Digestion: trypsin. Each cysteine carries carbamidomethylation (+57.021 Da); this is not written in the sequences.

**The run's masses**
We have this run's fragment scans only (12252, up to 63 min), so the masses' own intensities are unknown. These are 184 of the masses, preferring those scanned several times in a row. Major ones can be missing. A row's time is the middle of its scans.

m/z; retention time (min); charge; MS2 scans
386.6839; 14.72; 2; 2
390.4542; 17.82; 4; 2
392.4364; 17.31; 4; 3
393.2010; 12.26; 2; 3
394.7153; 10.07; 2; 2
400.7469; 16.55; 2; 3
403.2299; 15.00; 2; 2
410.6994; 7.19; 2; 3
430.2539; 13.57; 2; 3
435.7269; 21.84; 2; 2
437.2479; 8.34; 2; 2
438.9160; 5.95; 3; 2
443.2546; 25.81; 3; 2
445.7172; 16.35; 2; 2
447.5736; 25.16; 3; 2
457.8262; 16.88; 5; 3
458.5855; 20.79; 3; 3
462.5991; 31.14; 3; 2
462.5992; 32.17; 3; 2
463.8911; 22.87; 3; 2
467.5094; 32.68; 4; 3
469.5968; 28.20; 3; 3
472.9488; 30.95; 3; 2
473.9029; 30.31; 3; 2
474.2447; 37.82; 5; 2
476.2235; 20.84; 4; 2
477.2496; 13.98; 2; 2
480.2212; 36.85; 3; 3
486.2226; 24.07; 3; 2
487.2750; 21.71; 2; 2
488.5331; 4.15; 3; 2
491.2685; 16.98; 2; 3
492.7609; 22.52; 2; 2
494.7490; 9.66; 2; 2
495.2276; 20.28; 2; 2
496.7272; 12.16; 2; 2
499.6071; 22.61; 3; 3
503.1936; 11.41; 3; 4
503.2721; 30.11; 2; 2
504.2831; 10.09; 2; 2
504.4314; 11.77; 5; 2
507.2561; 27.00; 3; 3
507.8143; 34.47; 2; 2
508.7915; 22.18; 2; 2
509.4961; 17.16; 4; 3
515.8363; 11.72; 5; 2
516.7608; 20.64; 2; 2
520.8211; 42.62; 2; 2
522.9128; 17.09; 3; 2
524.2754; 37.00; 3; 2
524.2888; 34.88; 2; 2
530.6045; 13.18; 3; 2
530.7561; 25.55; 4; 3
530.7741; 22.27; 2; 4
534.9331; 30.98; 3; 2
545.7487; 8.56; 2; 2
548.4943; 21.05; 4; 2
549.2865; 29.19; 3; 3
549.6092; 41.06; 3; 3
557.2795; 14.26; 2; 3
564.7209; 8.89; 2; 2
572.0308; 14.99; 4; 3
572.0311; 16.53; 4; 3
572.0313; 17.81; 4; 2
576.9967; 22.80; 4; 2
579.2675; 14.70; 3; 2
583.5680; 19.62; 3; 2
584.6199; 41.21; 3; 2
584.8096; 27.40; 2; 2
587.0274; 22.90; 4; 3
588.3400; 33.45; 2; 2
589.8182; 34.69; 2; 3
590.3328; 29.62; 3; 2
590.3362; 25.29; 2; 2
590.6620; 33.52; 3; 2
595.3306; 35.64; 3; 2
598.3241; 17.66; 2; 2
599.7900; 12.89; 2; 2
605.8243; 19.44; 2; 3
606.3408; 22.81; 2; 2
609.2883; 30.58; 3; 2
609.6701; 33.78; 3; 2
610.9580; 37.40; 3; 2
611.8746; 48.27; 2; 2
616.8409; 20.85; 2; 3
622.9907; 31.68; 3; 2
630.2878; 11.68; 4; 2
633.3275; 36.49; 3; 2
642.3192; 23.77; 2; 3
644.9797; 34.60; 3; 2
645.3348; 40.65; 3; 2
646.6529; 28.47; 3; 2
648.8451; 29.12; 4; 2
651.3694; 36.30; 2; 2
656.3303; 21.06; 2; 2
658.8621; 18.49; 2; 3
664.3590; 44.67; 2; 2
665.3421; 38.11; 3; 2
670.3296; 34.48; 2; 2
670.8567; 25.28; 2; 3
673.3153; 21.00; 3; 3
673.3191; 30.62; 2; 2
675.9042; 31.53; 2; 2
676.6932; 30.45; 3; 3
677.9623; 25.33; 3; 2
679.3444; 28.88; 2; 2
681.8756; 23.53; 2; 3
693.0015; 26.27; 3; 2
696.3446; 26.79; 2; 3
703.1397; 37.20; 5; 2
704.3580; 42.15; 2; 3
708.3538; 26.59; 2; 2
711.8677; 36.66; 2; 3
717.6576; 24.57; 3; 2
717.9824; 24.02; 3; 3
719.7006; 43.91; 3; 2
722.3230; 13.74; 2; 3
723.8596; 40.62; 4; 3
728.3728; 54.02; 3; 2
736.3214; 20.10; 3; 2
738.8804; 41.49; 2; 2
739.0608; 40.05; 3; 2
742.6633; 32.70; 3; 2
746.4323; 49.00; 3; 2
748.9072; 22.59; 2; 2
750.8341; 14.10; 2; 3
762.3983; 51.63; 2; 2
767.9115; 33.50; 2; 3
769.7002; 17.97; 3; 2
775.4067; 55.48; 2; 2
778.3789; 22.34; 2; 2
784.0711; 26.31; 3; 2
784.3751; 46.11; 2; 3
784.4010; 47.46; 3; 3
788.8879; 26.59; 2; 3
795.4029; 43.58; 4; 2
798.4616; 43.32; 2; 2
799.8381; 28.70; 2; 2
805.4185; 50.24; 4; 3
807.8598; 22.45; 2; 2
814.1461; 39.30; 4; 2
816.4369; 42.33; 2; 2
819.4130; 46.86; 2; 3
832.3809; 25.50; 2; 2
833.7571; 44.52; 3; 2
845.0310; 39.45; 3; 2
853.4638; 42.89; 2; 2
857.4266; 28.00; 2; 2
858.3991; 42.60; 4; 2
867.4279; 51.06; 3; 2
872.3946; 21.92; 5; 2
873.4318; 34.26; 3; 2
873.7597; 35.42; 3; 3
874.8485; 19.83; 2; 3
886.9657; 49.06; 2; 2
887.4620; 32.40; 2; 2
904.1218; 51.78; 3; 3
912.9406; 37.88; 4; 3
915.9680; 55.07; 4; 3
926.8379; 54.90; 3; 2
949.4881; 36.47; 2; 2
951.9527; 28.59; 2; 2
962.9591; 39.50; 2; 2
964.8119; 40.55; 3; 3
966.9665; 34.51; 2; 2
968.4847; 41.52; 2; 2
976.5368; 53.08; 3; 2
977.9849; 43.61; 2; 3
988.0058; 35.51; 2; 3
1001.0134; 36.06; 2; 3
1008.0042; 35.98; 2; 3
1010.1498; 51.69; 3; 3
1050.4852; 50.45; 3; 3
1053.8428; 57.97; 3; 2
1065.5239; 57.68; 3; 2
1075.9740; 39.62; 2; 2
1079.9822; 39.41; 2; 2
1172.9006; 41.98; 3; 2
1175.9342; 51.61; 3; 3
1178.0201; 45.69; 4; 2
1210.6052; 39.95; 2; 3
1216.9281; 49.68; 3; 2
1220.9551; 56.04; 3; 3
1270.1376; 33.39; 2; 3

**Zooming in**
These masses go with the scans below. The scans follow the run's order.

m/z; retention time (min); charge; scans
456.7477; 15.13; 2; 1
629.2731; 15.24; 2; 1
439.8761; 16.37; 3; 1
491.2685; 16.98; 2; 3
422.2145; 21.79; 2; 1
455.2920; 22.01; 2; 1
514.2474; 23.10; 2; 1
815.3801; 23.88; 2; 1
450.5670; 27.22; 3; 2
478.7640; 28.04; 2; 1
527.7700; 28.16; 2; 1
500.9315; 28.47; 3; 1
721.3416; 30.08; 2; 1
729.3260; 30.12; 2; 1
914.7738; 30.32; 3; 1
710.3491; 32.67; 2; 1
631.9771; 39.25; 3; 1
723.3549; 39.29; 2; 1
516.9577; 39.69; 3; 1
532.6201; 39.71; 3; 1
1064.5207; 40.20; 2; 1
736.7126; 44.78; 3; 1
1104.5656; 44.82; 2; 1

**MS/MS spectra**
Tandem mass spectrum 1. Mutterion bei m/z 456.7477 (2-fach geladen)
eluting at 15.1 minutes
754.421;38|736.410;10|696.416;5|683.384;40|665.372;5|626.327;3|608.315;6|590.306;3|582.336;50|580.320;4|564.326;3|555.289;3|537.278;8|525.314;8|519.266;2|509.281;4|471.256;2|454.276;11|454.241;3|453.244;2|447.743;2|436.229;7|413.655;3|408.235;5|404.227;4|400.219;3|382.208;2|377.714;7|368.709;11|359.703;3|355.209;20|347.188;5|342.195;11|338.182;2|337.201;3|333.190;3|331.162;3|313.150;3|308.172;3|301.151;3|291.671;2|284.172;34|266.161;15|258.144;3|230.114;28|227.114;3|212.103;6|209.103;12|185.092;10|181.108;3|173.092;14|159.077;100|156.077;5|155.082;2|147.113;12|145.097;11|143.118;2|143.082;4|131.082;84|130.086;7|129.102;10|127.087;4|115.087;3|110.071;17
Assignment: SAATGAVAHK, almost certain
Annotated peaks: 147.113 (y(1)), 284.172 (y(2)), 355.209 (y(3)), 454.276 (y(4)), 525.314 (y(5)), 582.336 (y(6)), 291.671 (y(6)++), 683.384 (y(7)), 342.195 (y(7)++), 754.421 (y(8)), 377.714 (y(8)++), 159.077 (b(2)), 230.114 (b(3)), 331.162 (b(4)), 129.102 (y(1)-H2O), 130.086 (y(1)-NH3), 266.161 (y(2)-H2O), 337.201 (y(3)-H2O), 338.182 (y(3)-NH3), 665.372 (y(7)-H2O), 333.190 (y(7)-H2O++), 736.410 (y(8)-H2O), 368.709 (y(8)-H2O++), 404.227 (y(9)-H2O++), 212.103 (b(3)-H2O), 313.150 (b(4)-H2O), 131.082 (a(2)), 447.743 (precursor-H2O++), 115.087 (int AA-CO), 143.082 (int AA), 145.097 (int AT-CO), 155.082 (int AT-H2O), 173.092 (int AT), 181.108 (int AH-CO), 209.103 (int AH), 301.151 (int AATG), 308.172 (int VAH), 110.071 (imm(H))

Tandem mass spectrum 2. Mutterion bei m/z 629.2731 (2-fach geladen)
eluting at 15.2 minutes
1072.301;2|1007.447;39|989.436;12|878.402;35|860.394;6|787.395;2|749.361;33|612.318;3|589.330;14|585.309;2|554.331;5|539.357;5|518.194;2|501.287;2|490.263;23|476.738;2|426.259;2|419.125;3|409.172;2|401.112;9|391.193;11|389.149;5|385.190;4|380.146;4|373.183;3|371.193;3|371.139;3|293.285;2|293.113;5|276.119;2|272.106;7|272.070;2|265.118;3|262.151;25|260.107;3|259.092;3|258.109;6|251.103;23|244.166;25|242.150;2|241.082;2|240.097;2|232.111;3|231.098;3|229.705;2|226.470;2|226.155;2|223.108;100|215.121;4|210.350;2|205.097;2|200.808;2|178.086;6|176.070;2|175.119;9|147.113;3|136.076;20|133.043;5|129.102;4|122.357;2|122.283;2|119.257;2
Assignment: SYEECVVESR, almost certain
Annotated peaks: 175.119 (y(1)), 262.151 (y(2)), 391.193 (y(3)), 490.263 (y(4)), 589.330 (y(5)), 749.361 (y(6)), 878.402 (y(7)), 1007.447 (y(8)), 251.103 (b(2)), 380.146 (b(3)), 373.183 (y(3)-H2O), 860.394 (y(7)-H2O), 989.436 (y(8)-H2O), 223.108 (a(2)), 231.098 (int EE-CO), 232.111 (int CV-CO), 241.082 (int EE-H2O), 259.092 (int EE), 260.107 (int CV), 265.118 (int YE-CO), 293.113 (int YE), 371.139 (int ECV-H2O), 389.149 (int ECV), 401.112 (int EEC-H2O), 419.125 (int EEC), 518.194 (int EECV), 133.043 (imm(C(cam))), 136.076 (imm(Y))

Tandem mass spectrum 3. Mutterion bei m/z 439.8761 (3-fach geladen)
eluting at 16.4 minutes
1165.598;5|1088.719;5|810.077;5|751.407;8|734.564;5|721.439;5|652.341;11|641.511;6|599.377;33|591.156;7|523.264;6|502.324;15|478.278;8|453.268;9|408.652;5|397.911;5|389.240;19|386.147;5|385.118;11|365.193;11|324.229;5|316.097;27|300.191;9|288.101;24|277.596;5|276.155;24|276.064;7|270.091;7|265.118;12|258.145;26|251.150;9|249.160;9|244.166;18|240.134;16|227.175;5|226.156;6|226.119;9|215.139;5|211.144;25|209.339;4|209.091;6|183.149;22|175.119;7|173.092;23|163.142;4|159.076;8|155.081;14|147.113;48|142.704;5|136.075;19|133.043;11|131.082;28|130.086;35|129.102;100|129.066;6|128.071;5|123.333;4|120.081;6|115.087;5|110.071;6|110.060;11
Assignment: (+26.02)-ECCDKPLLEK, highly likely
Annotated peaks: 147.113 (y(1)), 276.155 (y(2)), 389.240 (y(3)), 502.324 (y(4)), 599.377 (y(5)), 300.191 (y(5)++), 316.097 (b(2)), 591.156 (b(4)), 408.652 (b(6)++), 129.102 (y(1)-H2O), 130.086 (y(1)-NH3), 258.145 (y(2)-H2O), 128.071 (a(1)), 288.101 (a(2)), 324.229 (int PLL), 453.268 (int PLLE), 133.043 (imm(C(cam)))

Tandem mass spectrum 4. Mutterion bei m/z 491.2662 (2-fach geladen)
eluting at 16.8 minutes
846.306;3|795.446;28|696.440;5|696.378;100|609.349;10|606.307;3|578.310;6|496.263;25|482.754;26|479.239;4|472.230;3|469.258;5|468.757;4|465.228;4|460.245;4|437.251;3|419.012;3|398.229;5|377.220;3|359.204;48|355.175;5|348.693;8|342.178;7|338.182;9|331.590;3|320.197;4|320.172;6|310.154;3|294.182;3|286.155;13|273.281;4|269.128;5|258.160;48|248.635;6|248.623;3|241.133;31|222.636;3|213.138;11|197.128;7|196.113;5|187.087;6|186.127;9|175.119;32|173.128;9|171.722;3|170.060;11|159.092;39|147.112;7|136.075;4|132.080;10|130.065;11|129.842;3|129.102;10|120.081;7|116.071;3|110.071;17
Assignment: WVSLHPSR, almost certain
Annotated peaks: 175.119 (y(1)), 359.204 (y(3)), 496.263 (y(4)), 248.635 (y(4)++), 609.349 (y(5)), 696.378 (y(6)), 348.693 (y(6)++), 795.446 (y(7)), 398.229 (y(7)++), 286.155 (b(2)), 342.178 (y(3)-NH3), 479.239 (y(4)-NH3), 355.175 (b(3)-H2O), 258.160 (a(2)), 482.754 (precursor-NH3++), 320.172 (int SLH-H2O), 338.182 (int SLH), 437.251 (int VSLH), 110.071 (imm(H)), 159.092 (imm(W))

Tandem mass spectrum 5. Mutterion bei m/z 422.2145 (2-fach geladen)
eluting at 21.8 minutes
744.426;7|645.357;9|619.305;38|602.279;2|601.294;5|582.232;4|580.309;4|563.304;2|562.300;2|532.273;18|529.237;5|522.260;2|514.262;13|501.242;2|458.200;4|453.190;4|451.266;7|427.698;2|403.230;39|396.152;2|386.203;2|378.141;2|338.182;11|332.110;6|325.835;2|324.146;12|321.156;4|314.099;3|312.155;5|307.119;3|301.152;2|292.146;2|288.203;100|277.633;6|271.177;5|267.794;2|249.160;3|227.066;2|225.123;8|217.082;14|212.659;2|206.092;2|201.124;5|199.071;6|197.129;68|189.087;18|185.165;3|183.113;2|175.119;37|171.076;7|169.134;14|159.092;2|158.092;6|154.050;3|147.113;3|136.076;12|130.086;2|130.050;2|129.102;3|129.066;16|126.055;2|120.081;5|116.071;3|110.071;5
Assignment: (-17.03)-QISEDLR, almost certain
Annotated peaks: 175.119 (y(1)), 288.203 (y(2)), 403.230 (y(3)), 532.273 (y(4)), 619.305 (y(5)), 225.123 (b(2)), 312.155 (b(3)), 158.092 (y(1)-NH3), 271.177 (y(2)-NH3), 386.203 (y(3)-NH3), 514.262 (y(4)-H2O), 601.294 (y(5)-H2O), 602.279 (y(5)-NH3), 301.152 (y(5)-H2O++), 197.129 (a(2)), 183.113 (int IS-H2O), 189.087 (int SE-CO), 199.071 (int SE-H2O), 201.124 (int IS), 217.082 (int SE), 314.099 (int SED-H2O), 332.110 (int SED)
Probably co-isolated: WHEEVEIYR [z=3] - 324.146 (b(2)), 338.182 (y(2)), 451.266 (y(3)), 453.190 (b(3)), 580.309 (y(4)), 582.232 (b(4))

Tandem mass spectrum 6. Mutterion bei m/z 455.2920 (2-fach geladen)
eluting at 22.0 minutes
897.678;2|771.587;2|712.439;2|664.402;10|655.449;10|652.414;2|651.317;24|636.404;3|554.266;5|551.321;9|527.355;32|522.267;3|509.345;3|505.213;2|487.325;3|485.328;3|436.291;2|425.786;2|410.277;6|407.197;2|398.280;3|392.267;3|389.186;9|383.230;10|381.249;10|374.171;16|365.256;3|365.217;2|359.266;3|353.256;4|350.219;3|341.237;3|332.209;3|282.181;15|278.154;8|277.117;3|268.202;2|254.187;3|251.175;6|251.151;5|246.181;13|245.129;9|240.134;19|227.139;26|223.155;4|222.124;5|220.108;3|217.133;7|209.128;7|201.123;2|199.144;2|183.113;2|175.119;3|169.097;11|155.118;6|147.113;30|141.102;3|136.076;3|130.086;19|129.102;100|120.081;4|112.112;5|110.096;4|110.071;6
Assignment: (+26.02)-DLKPAIVK, highly likely
Annotated peaks: 147.113 (y(1)), 246.181 (y(2)), 359.266 (y(3)), 527.355 (y(5)), 655.449 (y(6)), 383.230 (b(3)), 551.321 (b(5)), 664.402 (b(6)), 129.102 (y(1)-H2O), 130.086 (y(1)-NH3), 365.217 (b(3)-H2O), 227.139 (a(2)), 636.404 (a(6)), 282.181 (int PAI), 381.249 (int PAIV), 410.277 (int LKPA)

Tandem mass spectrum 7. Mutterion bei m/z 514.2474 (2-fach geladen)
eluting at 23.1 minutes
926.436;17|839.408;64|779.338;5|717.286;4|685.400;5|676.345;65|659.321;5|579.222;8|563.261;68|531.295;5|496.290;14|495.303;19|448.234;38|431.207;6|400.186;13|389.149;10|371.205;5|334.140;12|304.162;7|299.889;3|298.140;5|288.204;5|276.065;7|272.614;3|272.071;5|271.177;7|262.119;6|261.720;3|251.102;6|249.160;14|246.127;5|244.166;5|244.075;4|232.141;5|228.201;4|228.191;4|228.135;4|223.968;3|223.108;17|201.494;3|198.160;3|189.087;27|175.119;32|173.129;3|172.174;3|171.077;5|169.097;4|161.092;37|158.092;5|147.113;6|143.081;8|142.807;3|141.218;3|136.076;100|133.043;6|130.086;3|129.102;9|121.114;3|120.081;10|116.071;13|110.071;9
Assignment: TSYLDCIR, almost certain
Annotated peaks: 175.119 (y(1)), 288.204 (y(2)), 448.234 (y(3)), 563.261 (y(4)), 676.345 (y(5)), 839.408 (y(6)), 926.436 (y(7)), 189.087 (b(2)), 158.092 (y(1)-NH3), 271.177 (y(2)-NH3), 431.207 (y(3)-NH3), 659.321 (y(5)-NH3), 171.077 (b(2)-H2O), 334.140 (b(3)-H2O), 161.092 (a(2)), 223.108 (int SY-CO), 251.102 (int SY), 276.065 (int DC), 389.149 (int LDC), 133.043 (imm(C(cam))), 136.076 (imm(Y))

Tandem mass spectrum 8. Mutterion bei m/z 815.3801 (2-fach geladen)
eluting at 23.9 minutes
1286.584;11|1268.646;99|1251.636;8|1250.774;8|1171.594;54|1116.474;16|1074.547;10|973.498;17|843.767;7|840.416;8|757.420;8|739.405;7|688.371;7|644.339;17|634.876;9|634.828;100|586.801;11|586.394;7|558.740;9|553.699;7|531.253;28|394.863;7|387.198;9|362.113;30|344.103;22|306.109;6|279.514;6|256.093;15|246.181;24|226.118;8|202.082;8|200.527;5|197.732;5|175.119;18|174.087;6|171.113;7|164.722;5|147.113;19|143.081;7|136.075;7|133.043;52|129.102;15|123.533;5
Assignment: NSCPPTSELLGSPDR, almost certain
Annotated peaks: 175.119 (y(1)), 387.198 (y(3)), 531.253 (y(5)), 644.339 (y(6)), 757.420 (y(7)), 973.498 (y(9)), 1074.547 (y(10)), 1171.594 (y(11)), 1268.646 (y(12)), 634.828 (y(12)++), 202.082 (b(2)), 362.113 (b(3)), 739.405 (y(7)-H2O), 344.103 (b(3)-H2O), 174.087 (a(2)), 171.113 (int LG), 133.043 (imm(C(cam)))

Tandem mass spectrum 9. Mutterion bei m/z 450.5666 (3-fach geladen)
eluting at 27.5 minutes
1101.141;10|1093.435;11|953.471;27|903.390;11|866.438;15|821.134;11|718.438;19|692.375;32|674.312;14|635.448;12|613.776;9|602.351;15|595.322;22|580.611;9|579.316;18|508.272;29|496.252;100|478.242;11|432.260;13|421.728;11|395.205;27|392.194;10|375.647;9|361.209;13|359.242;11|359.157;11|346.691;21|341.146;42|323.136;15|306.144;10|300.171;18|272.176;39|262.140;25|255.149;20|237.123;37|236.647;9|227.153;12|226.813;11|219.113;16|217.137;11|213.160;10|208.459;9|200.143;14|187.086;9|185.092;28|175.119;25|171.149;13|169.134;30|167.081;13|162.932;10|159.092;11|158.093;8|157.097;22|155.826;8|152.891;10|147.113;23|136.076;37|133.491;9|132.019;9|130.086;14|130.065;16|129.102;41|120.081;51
Assignment: WLPSSSPVTGYR, almost certain
Annotated peaks: 175.119 (y(1)), 395.205 (y(3)), 496.252 (y(4)), 595.322 (y(5)), 692.375 (y(6)), 346.691 (y(6)++), 866.438 (y(8)), 953.471 (y(9)), 300.171 (b(2)), 158.093 (y(1)-NH3), 478.242 (y(4)-H2O), 272.176 (a(2)), 359.157 (int PSSS), 136.076 (imm(Y)), 159.092 (imm(W))

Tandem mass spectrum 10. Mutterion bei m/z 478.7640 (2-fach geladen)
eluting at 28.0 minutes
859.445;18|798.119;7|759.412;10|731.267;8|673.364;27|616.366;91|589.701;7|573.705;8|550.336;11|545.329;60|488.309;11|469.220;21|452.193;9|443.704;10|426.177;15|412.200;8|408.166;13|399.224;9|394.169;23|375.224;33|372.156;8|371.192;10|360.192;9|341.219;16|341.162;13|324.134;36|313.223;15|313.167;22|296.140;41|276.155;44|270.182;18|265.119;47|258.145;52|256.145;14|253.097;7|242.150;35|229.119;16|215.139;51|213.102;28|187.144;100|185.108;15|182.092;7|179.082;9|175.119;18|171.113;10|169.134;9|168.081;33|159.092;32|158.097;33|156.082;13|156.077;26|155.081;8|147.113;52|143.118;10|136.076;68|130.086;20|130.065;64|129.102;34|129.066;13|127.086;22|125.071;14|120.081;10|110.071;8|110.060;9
Assignment: (+26.02)-QWAGLVEK, highly likely
Annotated peaks: 147.113 (y(1)), 276.155 (y(2)), 375.224 (y(3)), 488.309 (y(4)), 545.329 (y(5)), 616.366 (y(6)), 155.081 (b(1)), 341.162 (b(2)), 412.200 (b(3)), 469.220 (b(4)), 129.102 (y(1)-H2O), 130.086 (y(1)-NH3), 258.145 (y(2)-H2O), 324.134 (b(2)-NH3), 452.193 (b(4)-NH3), 127.086 (a(1)), 313.167 (a(2)), 242.150 (int AGL), 270.182 (int GLV), 341.219 (int AGLV), 399.224 (int GLVE), 159.092 (imm(W))

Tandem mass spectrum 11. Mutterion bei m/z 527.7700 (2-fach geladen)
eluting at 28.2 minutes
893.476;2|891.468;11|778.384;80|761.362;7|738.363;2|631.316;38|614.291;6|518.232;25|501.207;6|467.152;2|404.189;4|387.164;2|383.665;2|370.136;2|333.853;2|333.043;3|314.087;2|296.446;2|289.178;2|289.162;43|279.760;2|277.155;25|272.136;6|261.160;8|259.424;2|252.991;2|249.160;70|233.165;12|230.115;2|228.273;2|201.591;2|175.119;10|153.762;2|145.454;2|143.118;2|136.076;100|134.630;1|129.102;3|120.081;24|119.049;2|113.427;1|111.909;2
Assignment: YLFLNDNR, almost certain
Annotated peaks: 175.119 (y(1)), 289.162 (y(2)), 404.189 (y(3)), 518.232 (y(4)), 631.316 (y(5)), 778.384 (y(6)), 891.468 (y(7)), 277.155 (b(2)), 272.136 (y(2)-NH3), 387.164 (y(3)-NH3), 501.207 (y(4)-NH3), 614.291 (y(5)-NH3), 761.362 (y(6)-NH3), 249.160 (a(2)), 233.165 (int LF-CO), 261.160 (int LF), 120.081 (imm(F)), 136.076 (imm(Y))

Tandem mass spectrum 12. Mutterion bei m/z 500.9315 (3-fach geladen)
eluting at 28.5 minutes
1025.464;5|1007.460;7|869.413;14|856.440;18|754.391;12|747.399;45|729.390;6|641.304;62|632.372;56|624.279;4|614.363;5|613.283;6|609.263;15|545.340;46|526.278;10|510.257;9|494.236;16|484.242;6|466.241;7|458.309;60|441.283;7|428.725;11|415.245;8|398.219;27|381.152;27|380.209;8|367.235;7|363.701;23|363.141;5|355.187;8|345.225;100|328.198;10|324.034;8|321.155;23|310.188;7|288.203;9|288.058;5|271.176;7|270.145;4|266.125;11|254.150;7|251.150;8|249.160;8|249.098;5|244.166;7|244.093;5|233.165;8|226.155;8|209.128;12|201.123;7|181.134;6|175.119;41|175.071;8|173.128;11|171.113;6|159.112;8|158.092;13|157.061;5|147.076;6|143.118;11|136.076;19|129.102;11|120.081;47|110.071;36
Assignment: FLHQDIDSSLGIR, almost certain
Annotated peaks: 175.119 (y(1)), 288.203 (y(2)), 345.225 (y(3)), 458.309 (y(4)), 545.340 (y(5)), 632.372 (y(6)), 747.399 (y(7)), 398.219 (b(3)), 526.278 (b(4)), 641.304 (b(5)), 321.155 (b(5)++), 754.391 (b(6)), 869.413 (b(7)), 158.092 (y(1)-NH3), 271.176 (y(2)-NH3), 328.198 (y(3)-NH3), 441.283 (y(4)-NH3), 614.363 (y(6)-H2O), 729.390 (y(7)-H2O), 380.209 (b(3)-H2O), 624.279 (b(5)-NH3), 1025.464 (b(9)-H2O), 233.165 (a(2)), 143.118 (int LG-CO), 147.076 (int SS-CO), 157.061 (int SS-H2O), 171.113 (int LG), 173.128 (int SL-CO), 175.071 (int SS), 201.123 (int SL), 244.093 (int QD), 251.150 (int LH), 266.125 (int HQ), 381.152 (int HQD), 494.236 (int LHQD), 110.071 (imm(H)), 120.081 (imm(F))

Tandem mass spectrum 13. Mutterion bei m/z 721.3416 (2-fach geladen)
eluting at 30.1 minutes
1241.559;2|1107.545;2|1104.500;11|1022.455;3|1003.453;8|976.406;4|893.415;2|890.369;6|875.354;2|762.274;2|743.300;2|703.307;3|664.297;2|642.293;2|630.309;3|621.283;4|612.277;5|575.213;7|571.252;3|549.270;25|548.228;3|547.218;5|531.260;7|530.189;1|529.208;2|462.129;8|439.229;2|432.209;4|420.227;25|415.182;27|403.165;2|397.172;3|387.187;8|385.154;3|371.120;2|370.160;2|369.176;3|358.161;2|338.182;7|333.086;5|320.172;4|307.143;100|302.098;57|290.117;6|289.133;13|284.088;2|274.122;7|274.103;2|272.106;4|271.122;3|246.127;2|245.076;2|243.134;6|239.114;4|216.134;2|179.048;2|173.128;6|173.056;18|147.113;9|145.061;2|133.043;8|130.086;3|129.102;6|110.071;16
Assignment: SLHTLFGDELCK, carrying a sodium ion in place of a proton (+21.982 Da) at an undetermined site, highly likely
Annotated peaks: 147.113 (y(1)), 307.143 (y(2)), 420.227 (y(3)), 549.270 (y(4)), 743.300 (y(6)), 890.369 (y(7)), 1003.453 (y(8)), 1104.500 (y(9)), 1241.559 (y(10)), 621.283 (y(10)++), 338.182 (b(3)), 439.229 (b(4)), 893.415 (b(8)), 1022.455 (b(9)), 129.102 (y(1)-H2O), 130.086 (y(1)-NH3), 289.133 (y(2)-H2O), 290.117 (y(2)-NH3), 531.260 (y(4)-H2O), 612.277 (y(10)-H2O++), 320.172 (b(3)-H2O), 173.128 (a(2)), 239.114 (int HT), 243.134 (int EL), 246.127 (int LC-CO), 274.122 (int LC), 385.154 (int ELC-H2O), 403.165 (int ELC), 110.071 (imm(H)), 133.043 (imm(C(cam)))

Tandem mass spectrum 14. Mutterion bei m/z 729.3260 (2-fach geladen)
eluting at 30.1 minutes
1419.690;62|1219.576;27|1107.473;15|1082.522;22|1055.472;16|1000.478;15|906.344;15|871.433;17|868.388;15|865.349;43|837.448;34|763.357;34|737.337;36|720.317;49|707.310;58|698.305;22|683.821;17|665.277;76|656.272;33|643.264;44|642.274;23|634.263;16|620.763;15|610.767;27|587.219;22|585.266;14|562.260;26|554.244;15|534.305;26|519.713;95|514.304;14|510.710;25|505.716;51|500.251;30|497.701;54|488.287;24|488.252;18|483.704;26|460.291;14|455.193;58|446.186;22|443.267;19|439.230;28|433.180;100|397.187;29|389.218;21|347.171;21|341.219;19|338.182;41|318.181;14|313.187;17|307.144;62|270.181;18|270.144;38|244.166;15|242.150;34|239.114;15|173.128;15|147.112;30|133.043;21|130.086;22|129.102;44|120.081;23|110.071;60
Compared with scan 13, this peptide measures about 15.97 Da heavier. The peaks in common include that scan's b(3), b(4), y(1) and y(2). Shifted by that mass: that scan's y(7) to 906.344.
Assignment: SLHTLFGDELCK, carrying a calcium ion in place of two protons (+37.947 Da) at an undetermined site, highly likely
Annotated peaks: 147.112 (y(1)), 307.144 (y(2)), 587.219 (y(4)), 906.344 (y(7)), 338.182 (b(3)), 439.230 (b(4)), 871.433 (b(8)), 519.713 (b(9)++), 656.272 (b(11)++), 129.102 (y(1)-H2O), 130.086 (y(1)-NH3), 534.305 (b(5)-H2O), 510.710 (b(9)-H2O++), 173.128 (a(2)), 720.317 (precursor-H2O++), 318.181 (int LFG), 110.071 (imm(H)), 120.081 (imm(F)), 133.043 (imm(C(cam)))

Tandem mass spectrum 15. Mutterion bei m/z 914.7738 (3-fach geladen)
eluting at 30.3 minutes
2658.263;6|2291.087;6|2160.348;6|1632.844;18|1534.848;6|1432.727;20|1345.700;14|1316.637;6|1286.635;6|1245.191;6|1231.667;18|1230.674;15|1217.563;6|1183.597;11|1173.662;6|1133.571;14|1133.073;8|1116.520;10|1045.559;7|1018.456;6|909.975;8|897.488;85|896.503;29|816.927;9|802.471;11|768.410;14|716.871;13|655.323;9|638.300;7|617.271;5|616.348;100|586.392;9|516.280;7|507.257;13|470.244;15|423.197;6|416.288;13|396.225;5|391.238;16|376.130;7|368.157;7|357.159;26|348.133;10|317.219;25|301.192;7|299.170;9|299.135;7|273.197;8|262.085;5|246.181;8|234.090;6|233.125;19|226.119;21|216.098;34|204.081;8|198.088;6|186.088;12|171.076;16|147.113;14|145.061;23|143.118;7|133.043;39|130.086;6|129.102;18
Assignment: SGACTGGGQFSVSLSN(+0.98)GKQDSEGIVAVK via the M+1 peak, highly likely
Annotated peaks: 147.113 (y(1)), 246.181 (y(2)), 317.219 (y(3)), 416.288 (y(4)), 586.392 (y(6)), 802.471 (y(8)), 1045.559 (y(10)), 1173.662 (y(11)), 1230.674 (y(12)), 1345.700 (y(13)), 1432.727 (y(14)), 716.871 (y(14)++), 1632.844 (y(16)), 816.927 (y(16)++), 909.975 (y(18)++), 1133.073 (y(23)++), 1183.597 (y(24)++), 145.061 (b(2)), 216.098 (b(3)), 376.130 (b(4)), 129.102 (y(1)-H2O), 130.086 (y(1)-NH3), 198.088 (b(3)-H2O), 348.133 (a(4)), 133.043 (imm(C(cam))), 1133.571 (y(23)++ isotope), 1231.667 (y(12) isotope)

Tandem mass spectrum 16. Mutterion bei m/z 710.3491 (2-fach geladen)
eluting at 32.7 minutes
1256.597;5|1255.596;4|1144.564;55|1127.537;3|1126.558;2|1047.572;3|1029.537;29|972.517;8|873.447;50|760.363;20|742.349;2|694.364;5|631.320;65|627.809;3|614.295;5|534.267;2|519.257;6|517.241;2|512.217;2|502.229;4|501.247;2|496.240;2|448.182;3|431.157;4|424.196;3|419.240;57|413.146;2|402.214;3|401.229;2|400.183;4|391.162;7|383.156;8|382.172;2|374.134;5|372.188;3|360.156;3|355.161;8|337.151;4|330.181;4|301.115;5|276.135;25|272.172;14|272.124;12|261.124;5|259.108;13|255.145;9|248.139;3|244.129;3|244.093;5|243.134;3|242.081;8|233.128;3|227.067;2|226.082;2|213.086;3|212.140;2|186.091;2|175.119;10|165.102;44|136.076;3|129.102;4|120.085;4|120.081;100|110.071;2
Assignment: FQDGVLEPDFPR, almost certain
Annotated peaks: 175.119 (y(1)), 272.172 (y(2)), 419.240 (y(3)), 534.267 (y(4)), 631.320 (y(5)), 760.363 (y(6)), 873.447 (y(7)), 972.517 (y(8)), 1029.537 (y(9)), 1144.564 (y(10)), 276.135 (b(2)), 391.162 (b(3)), 448.182 (b(4)), 255.145 (y(2)-NH3), 401.229 (y(3)-H2O), 402.214 (y(3)-NH3), 517.241 (y(4)-NH3), 614.295 (y(5)-NH3), 742.349 (y(6)-H2O), 1126.558 (y(10)-H2O), 1127.537 (y(10)-NH3), 1255.596 (y(11)-NH3), 627.809 (y(11)-H2O++), 259.108 (b(2)-NH3), 374.134 (b(3)-NH3), 431.157 (b(4)-NH3), 248.139 (a(2)), 213.086 (int PD), 243.134 (int LE), 244.093 (int QD), 272.124 (int DGV), 301.115 (int QDG), 360.156 (int PDF), 400.183 (int QDGV), 120.081 (imm(F)), 1256.597 (y(11)-NH3 isotope)

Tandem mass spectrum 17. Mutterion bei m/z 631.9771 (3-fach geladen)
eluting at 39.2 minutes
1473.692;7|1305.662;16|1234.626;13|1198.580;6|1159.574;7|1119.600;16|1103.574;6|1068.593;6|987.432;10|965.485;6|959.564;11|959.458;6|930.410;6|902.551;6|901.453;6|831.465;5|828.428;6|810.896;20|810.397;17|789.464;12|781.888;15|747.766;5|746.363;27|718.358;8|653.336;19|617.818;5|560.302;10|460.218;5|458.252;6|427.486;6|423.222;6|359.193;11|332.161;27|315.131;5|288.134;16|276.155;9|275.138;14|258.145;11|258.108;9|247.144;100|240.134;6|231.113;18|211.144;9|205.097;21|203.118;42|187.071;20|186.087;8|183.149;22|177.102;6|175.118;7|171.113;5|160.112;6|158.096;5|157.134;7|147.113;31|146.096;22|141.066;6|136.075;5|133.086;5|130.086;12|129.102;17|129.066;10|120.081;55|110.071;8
Assignment: (+26.02)-TFGAGEADCGLRPLFEK, more likely than not
Annotated peaks: 147.113 (y(1)), 276.155 (y(2)), 423.222 (y(3)), 789.464 (y(6)), 902.551 (y(7)), 959.564 (y(8)), 1119.600 (y(9)), 560.302 (y(9)++), 1234.626 (y(10)), 617.818 (y(10)++), 1305.662 (y(11)), 653.336 (y(11)++), 746.363 (y(13)++), 781.888 (y(14)++), 810.397 (y(15)++), 275.138 (b(2)), 332.161 (b(3)), 460.218 (b(5)), 129.102 (y(1)-H2O), 130.086 (y(1)-NH3), 258.145 (y(2)-H2O), 247.144 (a(2)), 129.066 (int GA), 171.113 (int GL), 177.102 (int FG-CO), 183.149 (int PL-CO), 186.087 (int GAG), 187.071 (int GE), 205.097 (int FG), 211.144 (int PL), 258.108 (int AGE), 315.131 (int GAGE), 120.081 (imm(F)), 810.896 (y(15)++ isotope)

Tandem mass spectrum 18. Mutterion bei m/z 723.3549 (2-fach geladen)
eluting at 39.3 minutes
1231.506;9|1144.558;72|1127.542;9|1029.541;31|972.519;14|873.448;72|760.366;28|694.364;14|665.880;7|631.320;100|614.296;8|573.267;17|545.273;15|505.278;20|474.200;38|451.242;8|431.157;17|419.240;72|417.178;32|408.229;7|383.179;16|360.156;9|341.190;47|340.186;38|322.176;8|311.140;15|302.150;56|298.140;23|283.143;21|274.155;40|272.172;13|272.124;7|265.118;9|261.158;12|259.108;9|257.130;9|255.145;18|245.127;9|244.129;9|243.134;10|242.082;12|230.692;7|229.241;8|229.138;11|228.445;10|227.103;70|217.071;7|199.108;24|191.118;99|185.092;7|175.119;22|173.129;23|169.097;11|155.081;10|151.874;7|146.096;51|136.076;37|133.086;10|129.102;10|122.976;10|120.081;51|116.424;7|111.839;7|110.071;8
Against scan 16, this peptide measures about 26.01 Da heavier. Recurring here: scan 16's y(2), y(3), y(5), y(6), y(7), y(8), y(9) and y(10). Moved by the same mass: scan 16's b(2) to 302.150, b(3) to 417.178, b(4) to 474.200.
Assignment: (+26.02)-FQDGVLEPDFPR, highly likely
Annotated peaks: 175.119 (y(1)), 272.172 (y(2)), 419.240 (y(3)), 631.320 (y(5)), 760.366 (y(6)), 873.448 (y(7)), 972.519 (y(8)), 1029.541 (y(9)), 1144.558 (y(10)), 302.150 (b(2)), 417.178 (b(3)), 474.200 (b(4)), 573.267 (b(5)), 255.145 (y(2)-NH3), 614.296 (y(5)-NH3), 1127.542 (y(10)-NH3), 146.096 (a(1)), 274.155 (a(2)), 545.273 (a(5)), 199.108 (int EP-CO), 227.103 (int EP), 243.134 (int LE), 245.127 (int FP), 272.124 (int DGV), 322.176 (int LEP-H2O), 340.186 (int LEP), 360.156 (int PDF), 120.081 (imm(F))

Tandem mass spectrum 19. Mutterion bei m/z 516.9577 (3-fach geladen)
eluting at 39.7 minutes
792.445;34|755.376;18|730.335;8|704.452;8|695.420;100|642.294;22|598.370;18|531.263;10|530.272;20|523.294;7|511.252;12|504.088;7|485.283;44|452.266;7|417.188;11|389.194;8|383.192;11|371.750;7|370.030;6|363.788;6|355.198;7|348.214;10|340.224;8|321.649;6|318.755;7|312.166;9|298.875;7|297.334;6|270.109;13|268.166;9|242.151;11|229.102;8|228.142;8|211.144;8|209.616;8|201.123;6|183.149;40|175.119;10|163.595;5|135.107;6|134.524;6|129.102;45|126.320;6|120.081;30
Assignment: MPGDIQLVPIGVGPR, almost certain
Annotated peaks: 175.119 (y(1)), 485.283 (y(5)), 598.370 (y(6)), 695.420 (y(7)), 348.214 (y(7)++), 229.102 (b(2)), 642.294 (b(6)), 755.376 (b(7)), 312.166 (y(3)-NH3), 268.166 (int PIG), 270.109 (int PGD), 383.192 (int PGDI), 511.252 (int PGDIQ)

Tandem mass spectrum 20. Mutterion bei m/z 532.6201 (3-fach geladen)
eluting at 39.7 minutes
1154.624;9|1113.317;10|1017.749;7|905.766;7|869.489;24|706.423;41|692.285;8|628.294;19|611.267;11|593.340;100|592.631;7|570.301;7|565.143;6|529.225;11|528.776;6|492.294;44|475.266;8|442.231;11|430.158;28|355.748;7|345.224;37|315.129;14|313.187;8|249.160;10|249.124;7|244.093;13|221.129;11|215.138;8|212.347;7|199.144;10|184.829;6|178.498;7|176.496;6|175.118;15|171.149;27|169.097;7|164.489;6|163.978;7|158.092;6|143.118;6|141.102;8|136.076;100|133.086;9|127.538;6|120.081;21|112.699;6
Assignment: VVNEADVYITFGIR, almost certain
Annotated peaks: 175.118 (y(1)), 345.224 (y(3)), 492.294 (y(4)), 593.340 (y(5)), 706.423 (y(6)), 869.489 (y(7)), 1154.624 (y(10)), 199.144 (b(2)), 313.187 (b(3)), 442.231 (b(4)), 628.294 (b(6)), 158.092 (y(1)-NH3), 475.266 (y(4)-NH3), 611.267 (b(6)-NH3), 171.149 (a(2)), 215.138 (int IT), 221.129 (int TF-CO), 244.093 (int NE), 249.124 (int TF), 315.129 (int NEA), 430.158 (int NEAD), 120.081 (imm(F)), 136.076 (imm(Y))

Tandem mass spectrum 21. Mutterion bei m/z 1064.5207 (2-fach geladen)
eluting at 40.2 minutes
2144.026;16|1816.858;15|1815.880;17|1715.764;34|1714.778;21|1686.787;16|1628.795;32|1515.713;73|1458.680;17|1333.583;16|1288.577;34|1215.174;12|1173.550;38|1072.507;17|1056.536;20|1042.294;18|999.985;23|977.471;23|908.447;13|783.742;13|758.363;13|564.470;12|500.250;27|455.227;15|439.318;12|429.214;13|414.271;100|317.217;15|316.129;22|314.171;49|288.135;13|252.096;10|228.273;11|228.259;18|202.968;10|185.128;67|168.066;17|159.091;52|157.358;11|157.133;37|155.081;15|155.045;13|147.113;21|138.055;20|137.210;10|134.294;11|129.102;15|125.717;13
Assignment: no reliable match

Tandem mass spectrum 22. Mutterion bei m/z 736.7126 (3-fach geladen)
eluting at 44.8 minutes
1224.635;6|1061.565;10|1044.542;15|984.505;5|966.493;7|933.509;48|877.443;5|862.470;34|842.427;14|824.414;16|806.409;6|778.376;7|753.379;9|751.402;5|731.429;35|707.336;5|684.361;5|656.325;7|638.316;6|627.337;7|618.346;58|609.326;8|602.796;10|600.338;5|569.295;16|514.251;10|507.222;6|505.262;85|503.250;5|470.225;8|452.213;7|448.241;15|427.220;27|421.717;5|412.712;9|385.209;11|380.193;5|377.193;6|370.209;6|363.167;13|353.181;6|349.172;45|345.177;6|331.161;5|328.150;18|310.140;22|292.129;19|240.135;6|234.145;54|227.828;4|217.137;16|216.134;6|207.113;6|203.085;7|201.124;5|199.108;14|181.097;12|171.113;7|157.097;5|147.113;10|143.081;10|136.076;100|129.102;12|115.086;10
Assignment: AAPTEVSLGSAYQAMILGVDSK, almost certain
Annotated peaks: 147.113 (y(1)), 234.145 (y(2)), 349.172 (y(3)), 448.241 (y(4)), 505.262 (y(5)), 618.346 (y(6)), 731.429 (y(7)), 862.470 (y(8)), 933.509 (y(9)), 1061.565 (y(10)), 1224.635 (y(11)), 143.081 (b(2)), 240.135 (b(3)), 470.225 (b(5)), 569.295 (b(6)), 656.325 (b(7)), 984.505 (b(11)), 129.102 (y(1)-H2O), 216.134 (y(2)-H2O), 331.161 (y(3)-H2O), 600.338 (y(6)-H2O), 1044.542 (y(10)-NH3), 452.213 (b(5)-H2O), 638.316 (b(7)-H2O), 751.402 (b(8)-H2O), 966.493 (b(11)-H2O), 115.086 (a(2)), 157.097 (int GV), 171.113 (int LG), 181.097 (int PT-H2O), 199.108 (int PT), 201.124 (int SL), 203.085 (int AM), 292.129 (int YQ), 310.140 (int PTE-H2O), 328.150 (int PTE), 345.177 (int SLGS), 363.167 (int AYQ), 385.209 (int LGVD), 427.220 (int PTEV), 514.251 (int PTEVS), 627.337 (int PTEVSL), 136.076 (imm(Y))

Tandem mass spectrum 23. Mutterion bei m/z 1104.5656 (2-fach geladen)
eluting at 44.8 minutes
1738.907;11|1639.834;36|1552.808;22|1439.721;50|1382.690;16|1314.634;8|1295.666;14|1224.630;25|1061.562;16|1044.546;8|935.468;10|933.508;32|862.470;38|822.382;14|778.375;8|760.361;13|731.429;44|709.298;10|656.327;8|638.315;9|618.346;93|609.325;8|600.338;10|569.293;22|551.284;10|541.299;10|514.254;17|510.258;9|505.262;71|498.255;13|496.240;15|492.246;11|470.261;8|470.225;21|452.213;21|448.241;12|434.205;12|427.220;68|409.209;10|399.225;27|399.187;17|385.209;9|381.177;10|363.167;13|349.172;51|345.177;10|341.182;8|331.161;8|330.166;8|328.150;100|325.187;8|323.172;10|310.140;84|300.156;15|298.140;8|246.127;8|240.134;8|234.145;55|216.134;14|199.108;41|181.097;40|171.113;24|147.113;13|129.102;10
Same neutral mass as scan 22, in a different charge state and at about the same time. Recurring here: scan 22's y(4), y(5), y(6), y(7), y(8), y(9), y(10) and y(11).
Assignment: AAPTEVSLGSAYQAMILGVDSK, almost certain
Annotated peaks: 147.113 (y(1)), 234.145 (y(2)), 349.172 (y(3)), 448.241 (y(4)), 505.262 (y(5)), 618.346 (y(6)), 731.429 (y(7)), 862.470 (y(8)), 933.508 (y(9)), 1061.562 (y(10)), 1224.630 (y(11)), 1295.666 (y(12)), 1382.690 (y(13)), 1439.721 (y(14)), 1552.808 (y(15)), 1639.834 (y(16)), 1738.907 (y(17)), 240.134 (b(3)), 341.182 (b(4)), 470.225 (b(5)), 569.293 (b(6)), 656.327 (b(7)), 129.102 (y(1)-H2O), 216.134 (y(2)-H2O), 331.161 (y(3)-H2O), 600.338 (y(6)-H2O), 1044.546 (y(10)-NH3), 323.172 (b(4)-H2O), 452.213 (b(5)-H2O), 551.284 (b(6)-H2O), 638.315 (b(7)-H2O), 541.299 (a(6)), 171.113 (int LG), 181.097 (int PT-H2O), 199.108 (int PT), 310.140 (int PTE-H2O), 328.150 (int PTE), 330.166 (int TEV), 345.177 (int SLGS), 363.167 (int AYQ), 385.209 (int LGVD), 399.187 (int APTE), 427.220 (int PTEV), 434.205 (int AYQA), 514.254 (int PTEVS)

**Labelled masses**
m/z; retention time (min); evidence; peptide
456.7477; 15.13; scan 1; SAATGAVAHK
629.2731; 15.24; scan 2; SYEECVVESR
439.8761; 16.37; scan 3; (+26.02)-ECCDKPLLEK
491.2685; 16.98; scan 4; WVSLHPSR
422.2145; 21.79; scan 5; (-17.03)-QISEDLR
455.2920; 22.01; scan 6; (+26.02)-DLKPAIVK
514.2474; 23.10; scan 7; TSYLDCIR
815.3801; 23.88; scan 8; NSCPPTSELLGSPDR
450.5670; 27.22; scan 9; WLPSSSPVTGYR
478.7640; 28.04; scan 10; (+26.02)-QWAGLVEK
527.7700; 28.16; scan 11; YLFLNDNR
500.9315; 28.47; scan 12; FLHQDIDSSLGIR
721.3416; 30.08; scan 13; SLHTLFGDELCK and a sodium ion in place of a proton (+21.982 Da), position not fixed by the fragments
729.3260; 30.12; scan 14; SLHTLFGDELCK, carrying a calcium ion in place of two protons (+37.947 Da) at an undetermined site
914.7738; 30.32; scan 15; SGACTGGGQFSVSLSN(+0.98)GKQDSEGIVAVK via the M+1 peak
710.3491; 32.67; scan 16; FQDGVLEPDFPR
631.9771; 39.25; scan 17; (+26.02)-TFGAGEADCGLRPLFEK (uncertain)
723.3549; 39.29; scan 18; (+26.02)-FQDGVLEPDFPR
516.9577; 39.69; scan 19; MPGDIQLVPIGVGPR
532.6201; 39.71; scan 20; VVNEADVYITFGIR
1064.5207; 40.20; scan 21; no label
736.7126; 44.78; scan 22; AAPTEVSLGSAYQAMILGVDSK
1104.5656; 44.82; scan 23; AAPTEVSLGSAYQAMILGVDSK